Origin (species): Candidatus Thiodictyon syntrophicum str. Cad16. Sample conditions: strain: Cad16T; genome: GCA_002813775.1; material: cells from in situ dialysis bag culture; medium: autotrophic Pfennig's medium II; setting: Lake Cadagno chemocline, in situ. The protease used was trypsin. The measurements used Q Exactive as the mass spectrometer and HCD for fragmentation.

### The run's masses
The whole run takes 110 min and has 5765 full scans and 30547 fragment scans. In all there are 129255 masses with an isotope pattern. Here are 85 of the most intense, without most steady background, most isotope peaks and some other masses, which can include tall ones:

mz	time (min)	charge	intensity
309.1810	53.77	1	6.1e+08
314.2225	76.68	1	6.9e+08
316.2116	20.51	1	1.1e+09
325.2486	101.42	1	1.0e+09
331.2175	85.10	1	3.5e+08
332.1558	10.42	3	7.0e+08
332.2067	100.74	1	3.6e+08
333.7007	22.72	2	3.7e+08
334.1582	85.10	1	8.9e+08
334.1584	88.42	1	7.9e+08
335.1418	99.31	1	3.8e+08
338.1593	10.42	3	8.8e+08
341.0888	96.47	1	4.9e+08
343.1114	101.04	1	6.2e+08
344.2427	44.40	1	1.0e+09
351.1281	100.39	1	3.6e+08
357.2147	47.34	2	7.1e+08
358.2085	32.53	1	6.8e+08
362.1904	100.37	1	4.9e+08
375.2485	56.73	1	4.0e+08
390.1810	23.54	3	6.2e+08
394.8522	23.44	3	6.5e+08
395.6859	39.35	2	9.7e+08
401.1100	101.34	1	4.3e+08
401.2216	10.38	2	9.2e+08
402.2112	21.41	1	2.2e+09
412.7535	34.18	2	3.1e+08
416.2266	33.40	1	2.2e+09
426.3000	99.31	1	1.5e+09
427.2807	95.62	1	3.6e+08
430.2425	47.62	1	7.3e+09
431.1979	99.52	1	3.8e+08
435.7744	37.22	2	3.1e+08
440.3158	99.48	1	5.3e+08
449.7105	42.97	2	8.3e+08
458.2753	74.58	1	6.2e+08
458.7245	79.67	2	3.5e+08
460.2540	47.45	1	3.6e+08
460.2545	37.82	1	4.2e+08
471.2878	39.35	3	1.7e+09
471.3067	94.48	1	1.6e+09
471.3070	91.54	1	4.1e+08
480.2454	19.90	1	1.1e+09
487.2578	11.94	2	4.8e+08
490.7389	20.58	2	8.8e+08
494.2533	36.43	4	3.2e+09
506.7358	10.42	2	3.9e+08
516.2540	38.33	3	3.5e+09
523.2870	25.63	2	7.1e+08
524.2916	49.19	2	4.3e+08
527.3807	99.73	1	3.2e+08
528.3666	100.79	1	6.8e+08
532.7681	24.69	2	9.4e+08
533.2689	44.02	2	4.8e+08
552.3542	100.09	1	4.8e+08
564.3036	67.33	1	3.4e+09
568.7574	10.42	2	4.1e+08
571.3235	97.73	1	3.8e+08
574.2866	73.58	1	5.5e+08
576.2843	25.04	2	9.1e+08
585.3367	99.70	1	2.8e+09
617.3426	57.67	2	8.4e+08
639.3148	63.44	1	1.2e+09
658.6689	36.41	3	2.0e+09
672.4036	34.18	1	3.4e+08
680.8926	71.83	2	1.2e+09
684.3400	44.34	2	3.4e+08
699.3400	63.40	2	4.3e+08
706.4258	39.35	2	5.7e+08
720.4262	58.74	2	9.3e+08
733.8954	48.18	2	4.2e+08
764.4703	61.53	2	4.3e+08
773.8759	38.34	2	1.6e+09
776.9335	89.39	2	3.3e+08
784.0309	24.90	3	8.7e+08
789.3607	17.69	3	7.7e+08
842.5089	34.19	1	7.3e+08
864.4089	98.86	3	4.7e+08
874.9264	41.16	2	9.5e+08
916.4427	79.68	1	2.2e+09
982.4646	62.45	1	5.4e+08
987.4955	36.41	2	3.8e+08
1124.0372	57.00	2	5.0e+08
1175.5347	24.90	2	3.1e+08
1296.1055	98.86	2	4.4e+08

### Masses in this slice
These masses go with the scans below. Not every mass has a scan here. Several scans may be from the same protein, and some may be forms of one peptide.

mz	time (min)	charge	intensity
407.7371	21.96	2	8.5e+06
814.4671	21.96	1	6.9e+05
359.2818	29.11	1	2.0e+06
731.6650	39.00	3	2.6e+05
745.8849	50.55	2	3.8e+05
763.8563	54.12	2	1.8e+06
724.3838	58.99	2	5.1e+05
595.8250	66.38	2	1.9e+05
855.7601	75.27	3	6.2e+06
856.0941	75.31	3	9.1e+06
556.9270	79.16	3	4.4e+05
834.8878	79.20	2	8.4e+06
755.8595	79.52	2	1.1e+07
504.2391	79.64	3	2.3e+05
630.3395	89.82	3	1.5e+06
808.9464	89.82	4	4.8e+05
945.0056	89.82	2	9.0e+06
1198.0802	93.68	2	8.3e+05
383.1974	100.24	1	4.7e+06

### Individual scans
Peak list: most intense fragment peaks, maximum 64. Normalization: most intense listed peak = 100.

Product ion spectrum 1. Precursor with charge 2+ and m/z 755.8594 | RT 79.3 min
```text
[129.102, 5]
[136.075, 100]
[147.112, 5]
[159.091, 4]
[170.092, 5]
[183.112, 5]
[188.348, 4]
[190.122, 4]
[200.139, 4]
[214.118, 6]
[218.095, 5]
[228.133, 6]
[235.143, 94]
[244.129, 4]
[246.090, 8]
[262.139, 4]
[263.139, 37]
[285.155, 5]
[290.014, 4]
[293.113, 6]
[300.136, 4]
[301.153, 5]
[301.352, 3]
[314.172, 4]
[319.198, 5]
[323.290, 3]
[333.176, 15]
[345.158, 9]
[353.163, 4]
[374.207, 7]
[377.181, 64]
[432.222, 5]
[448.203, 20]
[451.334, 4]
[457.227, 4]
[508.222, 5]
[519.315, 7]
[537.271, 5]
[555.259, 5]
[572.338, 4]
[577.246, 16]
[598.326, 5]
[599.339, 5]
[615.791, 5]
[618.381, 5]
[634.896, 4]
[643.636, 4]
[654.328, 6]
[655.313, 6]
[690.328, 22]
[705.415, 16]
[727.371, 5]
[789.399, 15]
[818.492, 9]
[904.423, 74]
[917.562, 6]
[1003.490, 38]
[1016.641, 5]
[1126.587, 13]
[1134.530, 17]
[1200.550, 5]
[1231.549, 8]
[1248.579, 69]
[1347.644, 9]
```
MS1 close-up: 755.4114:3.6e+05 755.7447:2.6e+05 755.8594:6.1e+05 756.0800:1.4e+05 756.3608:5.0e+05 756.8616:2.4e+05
Annotation: 147.11 y1 +K, 262.14 y2 +D, 333.18 y3 +A, 448.20 y4 +D, 577.25 y5 +E, 690.33 y6 +L, 789.40 y7 +V, 904.42 y8 +D, 1003.49 y9 +V, 1134.53 y10 +M, 1248.58 y11 +N, 1347.64 y12 +V, 263.14 b2 +YV, 377.18 b3 +N, 508.22 b4 +M, 129.10 y1-H2O, 244.13 y2-H2O, 615.79 y11-H2O 2+, 235.14 a2, 218.10 internal NM-CO, 246.09 internal NM, 314.17 internal VDV, 345.16 internal VNM, 457.23 internal DVLE, 136.08 imm Y
Sequence: YVNMVDVLEDADK, 0.99
Probably co-isolated: VNRLDEQTYEVVLSVTVTAK (3+), giving 214.12 b2, 319.20 y3, 519.32 y5, 598.33 b5, 618.38 y6, 705.42 y7, 727.37 b6, 818.49 y8, 917.56 y9

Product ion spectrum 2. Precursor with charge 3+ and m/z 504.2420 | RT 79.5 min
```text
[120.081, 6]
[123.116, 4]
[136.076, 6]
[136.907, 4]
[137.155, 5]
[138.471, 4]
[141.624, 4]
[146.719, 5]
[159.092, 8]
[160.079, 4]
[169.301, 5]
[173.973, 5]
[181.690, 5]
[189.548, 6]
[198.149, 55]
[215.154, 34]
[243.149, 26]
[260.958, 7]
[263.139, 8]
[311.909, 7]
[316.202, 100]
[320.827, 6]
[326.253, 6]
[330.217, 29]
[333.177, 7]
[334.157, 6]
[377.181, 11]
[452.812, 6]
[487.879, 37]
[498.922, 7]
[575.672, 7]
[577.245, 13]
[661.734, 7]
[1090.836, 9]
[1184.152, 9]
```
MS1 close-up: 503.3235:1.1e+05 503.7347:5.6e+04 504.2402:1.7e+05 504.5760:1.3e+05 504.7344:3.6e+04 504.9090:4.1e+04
The same neutral mass as scan 1, in a different charge state and at about the same time. Recurring here: that scan's b2, b3, y3 and y5.
Annotation: 333.18 y3 +ADK, 577.25 y5 +ED, 263.14 b2 +YV, 377.18 b3 +N, 136.08 imm Y
Sequence: YVNMVDVLEDADK, 0.90

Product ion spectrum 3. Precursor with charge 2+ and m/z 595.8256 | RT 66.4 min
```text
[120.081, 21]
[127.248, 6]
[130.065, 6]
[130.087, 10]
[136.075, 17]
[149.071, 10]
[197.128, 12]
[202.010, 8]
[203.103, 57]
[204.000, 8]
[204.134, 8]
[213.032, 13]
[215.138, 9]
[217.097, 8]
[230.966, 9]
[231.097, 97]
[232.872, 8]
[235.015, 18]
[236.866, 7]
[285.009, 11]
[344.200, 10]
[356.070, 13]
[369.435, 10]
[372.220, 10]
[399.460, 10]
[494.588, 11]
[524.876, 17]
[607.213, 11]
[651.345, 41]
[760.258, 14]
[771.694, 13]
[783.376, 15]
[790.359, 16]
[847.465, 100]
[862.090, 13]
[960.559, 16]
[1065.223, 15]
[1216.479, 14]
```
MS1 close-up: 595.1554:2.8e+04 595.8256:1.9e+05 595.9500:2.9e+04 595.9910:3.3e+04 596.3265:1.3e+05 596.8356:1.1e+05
Annotation: 651.35 y5, 847.47 y7 +PV, 960.56 y8 +L, 231.10 b2 +TE, 203.10 a2, 197.13 internal PV, 120.08 imm F
Sequence: TELPVFISER, 0.60

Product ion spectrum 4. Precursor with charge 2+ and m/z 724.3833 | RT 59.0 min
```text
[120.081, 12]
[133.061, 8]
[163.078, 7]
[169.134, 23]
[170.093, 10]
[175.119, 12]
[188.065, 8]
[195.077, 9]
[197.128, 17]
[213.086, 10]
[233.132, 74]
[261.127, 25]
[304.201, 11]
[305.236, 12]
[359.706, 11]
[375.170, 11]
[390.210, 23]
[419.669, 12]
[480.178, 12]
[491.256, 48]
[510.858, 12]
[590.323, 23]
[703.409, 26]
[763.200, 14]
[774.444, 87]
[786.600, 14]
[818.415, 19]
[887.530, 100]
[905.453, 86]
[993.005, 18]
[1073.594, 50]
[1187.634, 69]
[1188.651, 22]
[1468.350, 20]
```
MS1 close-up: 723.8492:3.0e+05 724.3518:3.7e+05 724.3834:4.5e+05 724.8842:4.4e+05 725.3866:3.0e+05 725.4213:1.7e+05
Annotation: 175.12 y1 +R, 390.21 y4 +GAS, 491.26 y5 +T, 590.32 y6 +V, 703.41 y7 +L, 774.44 y8 +A, 887.53 y9 +I, 1073.59 y11 +GE, 1187.63 y12 +N, 261.13 b2 +M(+15.99)L, 375.17 b3 +N, 197.13 b2-CH4SO, 233.13 a2
Sequence: M(+15.99)LNGEIALVTGASR, 0.99

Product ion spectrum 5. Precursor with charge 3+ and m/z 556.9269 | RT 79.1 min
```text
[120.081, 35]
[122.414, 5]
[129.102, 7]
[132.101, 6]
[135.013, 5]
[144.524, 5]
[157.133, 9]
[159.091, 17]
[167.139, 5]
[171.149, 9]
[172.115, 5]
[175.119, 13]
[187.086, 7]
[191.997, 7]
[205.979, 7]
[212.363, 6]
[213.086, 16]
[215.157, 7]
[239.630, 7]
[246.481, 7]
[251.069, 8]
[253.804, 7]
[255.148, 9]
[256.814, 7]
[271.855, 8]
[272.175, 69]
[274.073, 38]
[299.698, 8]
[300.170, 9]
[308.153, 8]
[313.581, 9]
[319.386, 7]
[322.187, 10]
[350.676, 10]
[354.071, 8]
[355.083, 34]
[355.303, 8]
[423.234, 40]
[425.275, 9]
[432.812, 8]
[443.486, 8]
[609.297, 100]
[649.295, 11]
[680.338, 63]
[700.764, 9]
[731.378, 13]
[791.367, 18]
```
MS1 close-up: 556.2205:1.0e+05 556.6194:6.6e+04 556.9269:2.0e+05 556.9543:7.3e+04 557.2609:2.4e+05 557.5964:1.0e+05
Annotation: 175.12 y1 +R, 322.19 y2 +F, 423.23 y3 +T, 609.30 y5 +GE, 680.34 y6 +A, 300.17 b2 +WI, 649.30 b5 +FDS, 791.37 y7-NH3, 272.18 a2, 213.09 internal PD, 120.08 imm F, 159.09 imm W
Sequence: WIFDSPDQAGETFR, 0.99

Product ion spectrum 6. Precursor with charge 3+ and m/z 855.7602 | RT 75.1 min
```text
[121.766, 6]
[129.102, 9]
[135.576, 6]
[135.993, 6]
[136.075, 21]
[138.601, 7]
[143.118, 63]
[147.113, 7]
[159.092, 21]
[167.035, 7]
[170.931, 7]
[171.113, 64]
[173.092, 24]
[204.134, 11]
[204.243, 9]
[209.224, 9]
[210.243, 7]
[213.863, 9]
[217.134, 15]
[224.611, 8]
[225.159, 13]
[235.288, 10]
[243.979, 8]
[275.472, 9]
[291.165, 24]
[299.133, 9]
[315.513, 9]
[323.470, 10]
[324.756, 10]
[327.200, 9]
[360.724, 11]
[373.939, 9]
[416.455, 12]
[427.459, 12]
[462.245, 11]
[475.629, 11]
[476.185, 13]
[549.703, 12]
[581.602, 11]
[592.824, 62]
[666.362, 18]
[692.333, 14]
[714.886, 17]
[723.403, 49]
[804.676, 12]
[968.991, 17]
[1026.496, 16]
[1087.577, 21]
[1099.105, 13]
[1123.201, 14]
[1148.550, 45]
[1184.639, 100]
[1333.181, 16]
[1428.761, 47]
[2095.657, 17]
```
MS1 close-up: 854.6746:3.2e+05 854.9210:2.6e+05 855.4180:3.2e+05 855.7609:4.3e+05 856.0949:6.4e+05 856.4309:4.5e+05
Annotation: 147.11 y1 +K, 204.13 y2 +G, 291.17 y3 +S, 723.40 y7, 1087.58 y11, 1184.64 y12 +P, 592.82 y12 2+, 666.36 y13 2+ +F, 1428.76 y14 +P, 714.89 y14 2+, 1148.55 y22 2+, 171.11 b2 +GL, 327.20 b4 +VG, 129.10 y1-H2O, 143.12 a2, 462.25 internal PGGHI, 136.08 imm Y
Sequence: GLVGSTDYTENPFPGGHIGIYVSGK, 0.90

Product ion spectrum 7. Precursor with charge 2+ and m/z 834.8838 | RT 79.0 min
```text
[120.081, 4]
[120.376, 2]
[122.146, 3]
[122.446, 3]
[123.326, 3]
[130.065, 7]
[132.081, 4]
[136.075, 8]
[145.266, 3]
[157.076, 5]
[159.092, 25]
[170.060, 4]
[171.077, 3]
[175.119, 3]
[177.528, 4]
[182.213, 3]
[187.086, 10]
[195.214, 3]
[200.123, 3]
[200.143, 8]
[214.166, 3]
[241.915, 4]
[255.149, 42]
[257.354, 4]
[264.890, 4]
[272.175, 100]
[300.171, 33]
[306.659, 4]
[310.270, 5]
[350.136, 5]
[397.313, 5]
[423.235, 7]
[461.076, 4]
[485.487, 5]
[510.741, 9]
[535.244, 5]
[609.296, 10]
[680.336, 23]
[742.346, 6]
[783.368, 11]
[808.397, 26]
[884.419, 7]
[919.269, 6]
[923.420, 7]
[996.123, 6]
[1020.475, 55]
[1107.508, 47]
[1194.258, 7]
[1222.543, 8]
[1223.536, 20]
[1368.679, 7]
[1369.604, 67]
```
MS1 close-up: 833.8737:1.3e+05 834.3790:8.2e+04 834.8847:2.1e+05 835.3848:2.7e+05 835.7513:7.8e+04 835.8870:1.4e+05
The same neutral mass as scan 5, in a different charge state and at about the same time. Shared peaks include scan 5's b2, y1, y3, y5 and y6.
Annotation: 175.12 y1 +R, 423.24 y3 +TF, 609.30 y5 +GE, 680.34 y6 +A, 808.40 y7 +Q, 923.42 y8 +D, 1020.48 y9 +P, 510.74 y9 2+, 1107.51 y10 +S, 1222.54 y11 +D, 1369.60 y12 +F, 300.17 b2 +WI, 272.18 a2, 350.14 internal FDS, 120.08 imm F, 159.09 imm W
Sequence: WIFDSPDQAGETFR, 0.99

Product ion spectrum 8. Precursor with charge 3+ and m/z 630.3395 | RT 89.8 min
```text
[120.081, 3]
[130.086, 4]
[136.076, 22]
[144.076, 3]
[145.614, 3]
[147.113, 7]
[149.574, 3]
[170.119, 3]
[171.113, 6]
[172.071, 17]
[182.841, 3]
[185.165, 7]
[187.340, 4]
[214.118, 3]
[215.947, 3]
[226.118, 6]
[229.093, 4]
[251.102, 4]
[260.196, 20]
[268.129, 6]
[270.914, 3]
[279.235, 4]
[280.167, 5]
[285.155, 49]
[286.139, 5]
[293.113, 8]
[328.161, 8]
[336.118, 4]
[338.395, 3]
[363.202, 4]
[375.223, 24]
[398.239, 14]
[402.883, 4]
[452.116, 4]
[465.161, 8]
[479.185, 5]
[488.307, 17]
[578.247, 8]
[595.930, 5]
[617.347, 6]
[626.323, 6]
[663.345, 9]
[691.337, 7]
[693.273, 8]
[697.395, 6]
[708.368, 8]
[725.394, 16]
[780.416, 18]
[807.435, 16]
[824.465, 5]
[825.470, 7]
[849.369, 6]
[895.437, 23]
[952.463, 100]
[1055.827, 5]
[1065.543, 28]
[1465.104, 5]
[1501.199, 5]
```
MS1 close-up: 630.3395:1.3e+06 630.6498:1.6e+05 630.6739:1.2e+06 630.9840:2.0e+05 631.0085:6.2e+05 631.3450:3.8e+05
Annotation: 147.11 y1 +K, 260.20 y2 +L, 375.22 y3 +D, 488.31 y4 +I, 617.35 y5 +E, 780.42 y6 +Y, 895.44 y7 +D, 952.46 y8 +G, 1065.54 y9 +I, 172.07 b2 +NG, 285.16 b3 +L, 398.24 b4 +I, 626.32 b7 +NGG, 725.39 b8 +V, 824.47 b9 +V, 130.09 y1-NH3, 268.13 b3-NH3, 708.37 b8-NH3, 807.44 b9-NH3, 144.08 a2, 697.40 a8, 171.11 internal GL, 214.12 internal GGV, 229.09 internal NGG, 286.14 internal IGD, 293.11 internal YE, 328.16 internal NGGV, 336.12 internal GDY, 465.16 internal GDYE, 136.08 imm Y
Sequence: NGLINGGVVIGDYEIDLK, 0.99

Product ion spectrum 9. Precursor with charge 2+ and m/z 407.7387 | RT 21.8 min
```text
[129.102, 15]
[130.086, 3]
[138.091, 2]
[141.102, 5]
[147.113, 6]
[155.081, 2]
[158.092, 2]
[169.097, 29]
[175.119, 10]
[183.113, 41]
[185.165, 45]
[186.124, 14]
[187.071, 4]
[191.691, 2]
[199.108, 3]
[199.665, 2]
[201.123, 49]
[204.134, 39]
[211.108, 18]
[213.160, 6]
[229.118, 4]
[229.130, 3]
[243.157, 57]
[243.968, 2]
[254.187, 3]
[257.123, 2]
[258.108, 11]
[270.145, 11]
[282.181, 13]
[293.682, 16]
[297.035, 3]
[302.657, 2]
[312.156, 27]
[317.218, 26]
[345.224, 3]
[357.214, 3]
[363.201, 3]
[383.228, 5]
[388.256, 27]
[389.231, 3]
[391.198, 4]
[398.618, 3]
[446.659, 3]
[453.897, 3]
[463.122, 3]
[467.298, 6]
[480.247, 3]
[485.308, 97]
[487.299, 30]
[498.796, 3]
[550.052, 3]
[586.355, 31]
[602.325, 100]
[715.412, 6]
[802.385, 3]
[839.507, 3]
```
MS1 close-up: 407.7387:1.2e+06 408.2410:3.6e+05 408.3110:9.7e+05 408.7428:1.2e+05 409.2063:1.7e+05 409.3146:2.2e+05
Annotation: 147.11 y1 +K, 204.13 y2 +G, 317.22 y3 +I, 388.26 y4 +A, 485.31 y5 +P, 243.16 y5 2+, 586.36 y6 +T, 293.68 y6 2+, 229.12 b2 +EV, 129.10 y1-H2O, 130.09 y1-NH3, 186.12 y2-H2O, 211.11 b2-H2O, 312.16 b3-H2O, 480.25 b5-H2O, 201.12 a2, 141.10 internal PA-CO, 169.10 internal PA, 199.11 internal TP, 270.15 internal TPA, 282.18 internal PAI, 383.23 internal TPAI
Sequence: EVTPAIGK, 0.99

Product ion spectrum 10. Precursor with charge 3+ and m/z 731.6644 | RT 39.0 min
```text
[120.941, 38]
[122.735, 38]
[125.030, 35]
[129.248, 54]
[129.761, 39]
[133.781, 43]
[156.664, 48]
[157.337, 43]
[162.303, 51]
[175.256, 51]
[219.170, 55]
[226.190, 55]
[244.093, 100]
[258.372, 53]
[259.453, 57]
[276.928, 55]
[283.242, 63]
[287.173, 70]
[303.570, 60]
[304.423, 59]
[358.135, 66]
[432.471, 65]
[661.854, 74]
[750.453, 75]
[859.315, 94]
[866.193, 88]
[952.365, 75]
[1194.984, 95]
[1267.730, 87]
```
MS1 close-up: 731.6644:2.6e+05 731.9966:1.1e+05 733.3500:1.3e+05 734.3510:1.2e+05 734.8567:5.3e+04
Annotation: nothing assigned
Sequence: none found

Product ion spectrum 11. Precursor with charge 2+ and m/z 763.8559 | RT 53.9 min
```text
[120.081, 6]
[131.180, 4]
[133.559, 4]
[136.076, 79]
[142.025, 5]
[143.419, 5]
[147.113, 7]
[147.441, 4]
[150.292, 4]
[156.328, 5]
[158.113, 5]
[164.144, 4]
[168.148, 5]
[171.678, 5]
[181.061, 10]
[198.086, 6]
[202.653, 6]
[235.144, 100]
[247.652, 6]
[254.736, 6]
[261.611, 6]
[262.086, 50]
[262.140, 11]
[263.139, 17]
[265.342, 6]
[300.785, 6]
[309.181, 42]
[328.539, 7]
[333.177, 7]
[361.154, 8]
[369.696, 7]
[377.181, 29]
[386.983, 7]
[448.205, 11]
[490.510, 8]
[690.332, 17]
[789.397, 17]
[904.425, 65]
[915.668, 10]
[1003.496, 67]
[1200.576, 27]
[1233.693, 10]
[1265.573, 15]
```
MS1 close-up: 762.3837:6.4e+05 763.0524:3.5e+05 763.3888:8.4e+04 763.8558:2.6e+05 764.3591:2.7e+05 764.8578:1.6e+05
Relative to scan 1, the neutral mass is about 15.99 Da heavier. Recurring here: that scan's y1, y2, y3, y4, y6, y7, y8 and y9.
Annotation: 147.11 y1 +K, 262.14 y2 +D, 333.18 y3 +A, 448.21 y4 +D, 690.33 y6 +LE, 789.40 y7 +V, 904.43 y8 +D, 1003.50 y9 +V, 263.14 b2 +YV, 377.18 b3 +N, 1265.57 b11, 1200.58 y11-CH4SO, 235.14 a2, 262.09 internal NM(+15.99), 361.15 internal VNM(+15.99), 136.08 imm Y
Sequence: YVNM(+15.99)VDVLEDADK, 0.99

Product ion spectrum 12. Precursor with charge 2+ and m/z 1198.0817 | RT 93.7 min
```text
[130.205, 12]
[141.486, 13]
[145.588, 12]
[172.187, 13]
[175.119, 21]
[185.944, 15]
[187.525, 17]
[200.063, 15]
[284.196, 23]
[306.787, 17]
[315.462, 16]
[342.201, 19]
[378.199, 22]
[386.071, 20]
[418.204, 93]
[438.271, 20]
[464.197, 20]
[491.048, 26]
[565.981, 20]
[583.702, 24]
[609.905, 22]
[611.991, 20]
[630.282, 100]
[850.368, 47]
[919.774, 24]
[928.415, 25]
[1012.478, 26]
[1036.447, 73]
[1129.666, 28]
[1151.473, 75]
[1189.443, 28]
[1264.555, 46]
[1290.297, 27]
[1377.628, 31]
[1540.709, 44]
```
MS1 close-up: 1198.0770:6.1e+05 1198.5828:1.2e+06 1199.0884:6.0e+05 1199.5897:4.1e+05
Annotation: 175.12 y1 +R, 418.20 y4 +GAD, 630.28 y6 +PD, 850.37 y8 +GY, 1036.45 y9 +W, 1151.47 y10 +D, 1264.56 y11 +I, 1540.71 y13 +YL, 284.20 b3 +GLL, 438.27 b5-H2O, 342.20 internal LID
Sequence: GLLATGQDVYLIDWGYPDGADR, 0.90

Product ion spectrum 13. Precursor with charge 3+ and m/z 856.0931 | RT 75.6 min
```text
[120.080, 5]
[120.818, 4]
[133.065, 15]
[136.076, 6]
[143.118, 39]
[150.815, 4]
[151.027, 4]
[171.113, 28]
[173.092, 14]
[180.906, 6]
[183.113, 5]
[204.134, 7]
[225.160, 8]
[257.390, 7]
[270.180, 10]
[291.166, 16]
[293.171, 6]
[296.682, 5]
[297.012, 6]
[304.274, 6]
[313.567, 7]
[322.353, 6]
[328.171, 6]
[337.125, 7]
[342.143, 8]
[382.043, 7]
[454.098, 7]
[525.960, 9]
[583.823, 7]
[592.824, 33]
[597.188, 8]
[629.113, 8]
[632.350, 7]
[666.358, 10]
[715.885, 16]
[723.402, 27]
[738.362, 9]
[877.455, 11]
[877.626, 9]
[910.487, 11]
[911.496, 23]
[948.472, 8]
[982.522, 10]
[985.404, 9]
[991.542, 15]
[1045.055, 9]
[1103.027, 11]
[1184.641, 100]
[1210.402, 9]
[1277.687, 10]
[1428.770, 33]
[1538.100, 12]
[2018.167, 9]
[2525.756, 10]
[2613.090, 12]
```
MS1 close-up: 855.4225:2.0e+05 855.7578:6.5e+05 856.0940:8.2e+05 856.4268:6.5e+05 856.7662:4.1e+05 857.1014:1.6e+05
Annotation: 204.13 y2 +GK, 291.17 y3 +S, 723.40 y7, 1184.64 y12, 592.82 y12 2+, 666.36 y13 2+ +F, 1428.77 y14 +P, 171.11 b2 +GL, 270.18 b3 +V, 583.82 y12-H2O 2+, 143.12 a2, 120.08 imm F, 136.08 imm Y
Sequence: GLVGSTDYTENPFPGGHIGIYVSGK at M+1, 0.90

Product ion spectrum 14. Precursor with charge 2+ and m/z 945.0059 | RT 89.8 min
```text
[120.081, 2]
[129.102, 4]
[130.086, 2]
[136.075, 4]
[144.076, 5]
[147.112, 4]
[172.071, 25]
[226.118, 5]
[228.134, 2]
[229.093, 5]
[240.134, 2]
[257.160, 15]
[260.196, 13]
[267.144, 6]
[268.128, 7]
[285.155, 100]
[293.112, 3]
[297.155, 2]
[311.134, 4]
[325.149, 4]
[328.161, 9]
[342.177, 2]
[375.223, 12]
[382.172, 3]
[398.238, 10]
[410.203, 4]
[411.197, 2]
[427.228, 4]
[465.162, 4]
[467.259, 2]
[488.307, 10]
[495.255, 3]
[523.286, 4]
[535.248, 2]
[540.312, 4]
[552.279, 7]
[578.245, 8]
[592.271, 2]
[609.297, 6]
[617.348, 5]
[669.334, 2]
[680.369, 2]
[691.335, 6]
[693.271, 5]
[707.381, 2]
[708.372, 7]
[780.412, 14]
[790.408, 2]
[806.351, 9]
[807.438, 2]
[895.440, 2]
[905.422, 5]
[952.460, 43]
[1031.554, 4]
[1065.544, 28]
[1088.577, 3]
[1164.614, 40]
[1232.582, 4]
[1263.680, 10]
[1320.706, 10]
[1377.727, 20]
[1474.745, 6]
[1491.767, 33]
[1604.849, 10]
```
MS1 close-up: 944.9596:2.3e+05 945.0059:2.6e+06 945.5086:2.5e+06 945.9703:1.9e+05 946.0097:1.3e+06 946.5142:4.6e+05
Same neutral mass as scan 8, in a different charge state and at about the same time. Shared peaks include scan 8's y2, y3, y4, y5, y6, y7, y8 and y9.
Annotation: 147.11 y1 +K, 260.20 y2 +L, 375.22 y3 +D, 488.31 y4 +I, 617.35 y5 +E, 780.41 y6 +Y, 895.44 y7 +D, 952.46 y8 +G, 1065.54 y9 +I, 1164.61 y10 +V, 1263.68 y11 +V, 1320.71 y12 +G, 1377.73 y13 +G, 1491.77 y14 +N, 1604.85 y15 +I, 172.07 b2 +NG, 285.16 b3 +L, 398.24 b4 +I, 129.10 y1-H2O, 130.09 y1-NH3, 1474.75 y14-NH3, 267.14 b3-H2O, 268.13 b3-NH3, 495.26 b5-NH3, 552.28 b6-NH3, 609.30 b7-NH3, 707.38 b8-H2O, 708.37 b8-NH3, 807.44 b9-NH3, 144.08 a2, 257.16 a3, 228.13 internal IN, 229.09 internal NGG, 293.11 internal YE, 328.16 internal NGGV, 342.18 internal INGG, 465.16 internal GDYE, 136.08 imm Y
Sequence: NGLINGGVVIGDYEIDLK, 0.99

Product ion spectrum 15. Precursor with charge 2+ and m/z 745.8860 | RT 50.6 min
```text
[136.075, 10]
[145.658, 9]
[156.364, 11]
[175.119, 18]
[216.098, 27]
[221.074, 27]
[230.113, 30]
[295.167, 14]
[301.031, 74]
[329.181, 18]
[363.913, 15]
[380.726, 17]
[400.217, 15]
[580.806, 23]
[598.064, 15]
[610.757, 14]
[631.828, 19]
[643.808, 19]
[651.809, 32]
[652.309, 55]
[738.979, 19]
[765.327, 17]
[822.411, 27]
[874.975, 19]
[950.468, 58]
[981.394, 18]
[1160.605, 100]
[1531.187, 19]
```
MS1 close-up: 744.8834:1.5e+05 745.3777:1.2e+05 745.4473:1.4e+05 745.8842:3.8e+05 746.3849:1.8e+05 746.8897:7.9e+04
Annotation: 175.12 y1 +R, 822.41 y7, 950.47 y9 +GA, 1160.61 y11 +PL, 580.81 y11 2+, 230.11 b2 +TQ, 136.08 imm Y
Sequence: TQTPLGAGYALENR, 0.85

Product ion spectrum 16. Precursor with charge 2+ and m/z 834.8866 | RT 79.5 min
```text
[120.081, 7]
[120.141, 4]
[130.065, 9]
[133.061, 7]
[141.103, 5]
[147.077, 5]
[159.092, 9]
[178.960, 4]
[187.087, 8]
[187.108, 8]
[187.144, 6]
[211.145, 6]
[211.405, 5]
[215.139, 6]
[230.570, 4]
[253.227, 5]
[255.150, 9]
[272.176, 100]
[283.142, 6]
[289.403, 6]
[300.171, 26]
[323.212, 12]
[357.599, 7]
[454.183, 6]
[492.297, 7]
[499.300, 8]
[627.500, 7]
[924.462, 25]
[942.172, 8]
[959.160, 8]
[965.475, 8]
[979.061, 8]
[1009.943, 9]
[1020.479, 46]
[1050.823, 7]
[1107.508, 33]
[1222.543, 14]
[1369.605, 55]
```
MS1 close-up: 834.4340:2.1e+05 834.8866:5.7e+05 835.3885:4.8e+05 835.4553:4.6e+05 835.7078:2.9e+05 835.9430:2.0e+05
Same precursor as scan 7. The peaks in common include that scan's b2, y9, y10, y11 and y12.
Annotation: 1020.48 y9, 1107.51 y10 +S, 1222.54 y11 +D, 1369.61 y12 +F, 300.17 b2 +WI, 272.18 a2, 120.08 imm F, 159.09 imm W
Sequence: WIFDSPDQAGETFR, 0.90

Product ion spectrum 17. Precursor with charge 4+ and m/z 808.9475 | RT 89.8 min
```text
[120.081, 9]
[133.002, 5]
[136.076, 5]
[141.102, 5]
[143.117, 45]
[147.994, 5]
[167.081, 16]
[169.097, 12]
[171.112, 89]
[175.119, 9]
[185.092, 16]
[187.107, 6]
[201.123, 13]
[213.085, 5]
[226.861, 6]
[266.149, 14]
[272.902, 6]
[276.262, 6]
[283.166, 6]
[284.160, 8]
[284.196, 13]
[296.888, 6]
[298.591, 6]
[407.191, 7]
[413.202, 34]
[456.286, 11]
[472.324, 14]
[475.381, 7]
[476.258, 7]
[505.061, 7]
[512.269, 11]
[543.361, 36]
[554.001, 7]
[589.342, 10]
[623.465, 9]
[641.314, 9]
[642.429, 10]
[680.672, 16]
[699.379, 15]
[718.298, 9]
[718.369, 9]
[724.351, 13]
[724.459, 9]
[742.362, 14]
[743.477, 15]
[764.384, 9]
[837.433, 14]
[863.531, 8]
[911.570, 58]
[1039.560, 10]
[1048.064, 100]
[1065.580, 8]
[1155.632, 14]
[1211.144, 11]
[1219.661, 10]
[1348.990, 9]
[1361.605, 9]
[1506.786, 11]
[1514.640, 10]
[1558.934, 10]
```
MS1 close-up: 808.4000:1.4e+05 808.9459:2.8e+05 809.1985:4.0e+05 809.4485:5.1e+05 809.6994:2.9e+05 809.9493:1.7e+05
Annotation: 175.12 y1 +R, 472.32 y4 +ALI, 543.36 y5 +A, 642.43 y6 +V, 743.48 y7 +T, 911.57 y9 +PA, 456.29 y9 2+, 1506.79 y14, 1048.06 y20 2+, 1219.66 y23 2+ +ETI, 171.11 b2 +AV, 284.20 b3 +L, 1039.56 y20-NH3 2+, 1211.14 y23-NH3 2+, 143.12 a2, 141.10 internal PA-CO, 167.08 internal PS-H2O, 169.10 internal PA, 185.09 internal PS, 187.11 internal SV, 201.12 internal TV, 266.15 internal PSV-H2O, 284.16 internal PSV, 413.20 internal PSVE, 476.26 internal PALGH, 512.27 internal PSVEV, 589.34 internal PALGHL, 641.31 internal PSVEVE
Sequence: AVLPSVEVETIPALGHLAHEEEPATVAALIR, 0.90

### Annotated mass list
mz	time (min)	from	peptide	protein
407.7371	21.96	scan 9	EVTPAIGK	Poly(3-hydroxyalkanoate) polymerase subunit PhaC (A0A2K8U579)
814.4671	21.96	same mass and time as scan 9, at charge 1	EVTPAIGK	Poly(3-hydroxyalkanoate) polymerase subunit PhaC (A0A2K8U579)
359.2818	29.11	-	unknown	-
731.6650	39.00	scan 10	unknown	-
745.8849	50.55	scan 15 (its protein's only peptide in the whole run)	TQTPLGAGYALENR	Uncharacterized protein (A0A2K8U8G9) (rests on one peptide)
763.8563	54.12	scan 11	YVNM(+15.99)VDVLEDADK	Poly(3-hydroxyalkanoate) polymerase subunit PhaC (A0A2K8U579)
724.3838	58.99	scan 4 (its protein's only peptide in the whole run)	M(+15.99)LNGEIALVTGASR	fabG (rests on one peptide)
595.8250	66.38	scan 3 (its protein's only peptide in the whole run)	TELPVFISER (uncertain)	Molecular chaperone-like protein (A0A2K8U6Q5), if the peptide is right (rests on one peptide)
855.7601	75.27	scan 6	GLVGSTDYTENPFPGGHIGIYVSGK	Poly(3-hydroxyalkanoate) polymerase subunit PhaC (A0A2K8U579)
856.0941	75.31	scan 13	GLVGSTDYTENPFPGGHIGIYVSGK at M+1	Poly(3-hydroxyalkanoate) polymerase subunit PhaC (A0A2K8U579)
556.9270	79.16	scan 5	WIFDSPDQAGETFR	Poly(3-hydroxyalkanoate) polymerase subunit PhaC (A0A2K8U579)
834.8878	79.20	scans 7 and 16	WIFDSPDQAGETFR	Poly(3-hydroxyalkanoate) polymerase subunit PhaC (A0A2K8U579)
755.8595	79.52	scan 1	YVNMVDVLEDADK	Poly(3-hydroxyalkanoate) polymerase subunit PhaC (A0A2K8U579)
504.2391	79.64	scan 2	YVNMVDVLEDADK	Poly(3-hydroxyalkanoate) polymerase subunit PhaC (A0A2K8U579)
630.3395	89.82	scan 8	NGLINGGVVIGDYEIDLK	Poly(3-hydroxyalkanoate) polymerase subunit PhaC (A0A2K8U579)
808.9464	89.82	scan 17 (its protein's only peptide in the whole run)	AVLPSVEVETIPALGHLAHEEEPATVAALIR	Alpha/beta hydrolase (A0A2K8UJ31) (rests on one peptide)
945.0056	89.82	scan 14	NGLINGGVVIGDYEIDLK	Poly(3-hydroxyalkanoate) polymerase subunit PhaC (A0A2K8U579)
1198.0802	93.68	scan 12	GLLATGQDVYLIDWGYPDGADR	Poly(3-hydroxyalkanoate) polymerase subunit PhaC (A0A2K8U579)
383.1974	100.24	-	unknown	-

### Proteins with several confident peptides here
- Scans 1, 2, 5, 6, 7, 8, 9, 11, 12, 13, 14 and 16: 6 peptides of Poly(3-hydroxyalkanoate) polymerase subunit PhaC (THSYN_06910, A0A2K8U579, Candidatus Thiodictyon). These scans cover residues 93-114, 225-237, 247-260, 270-287, 314-338 and 342-349 of its 355 residues.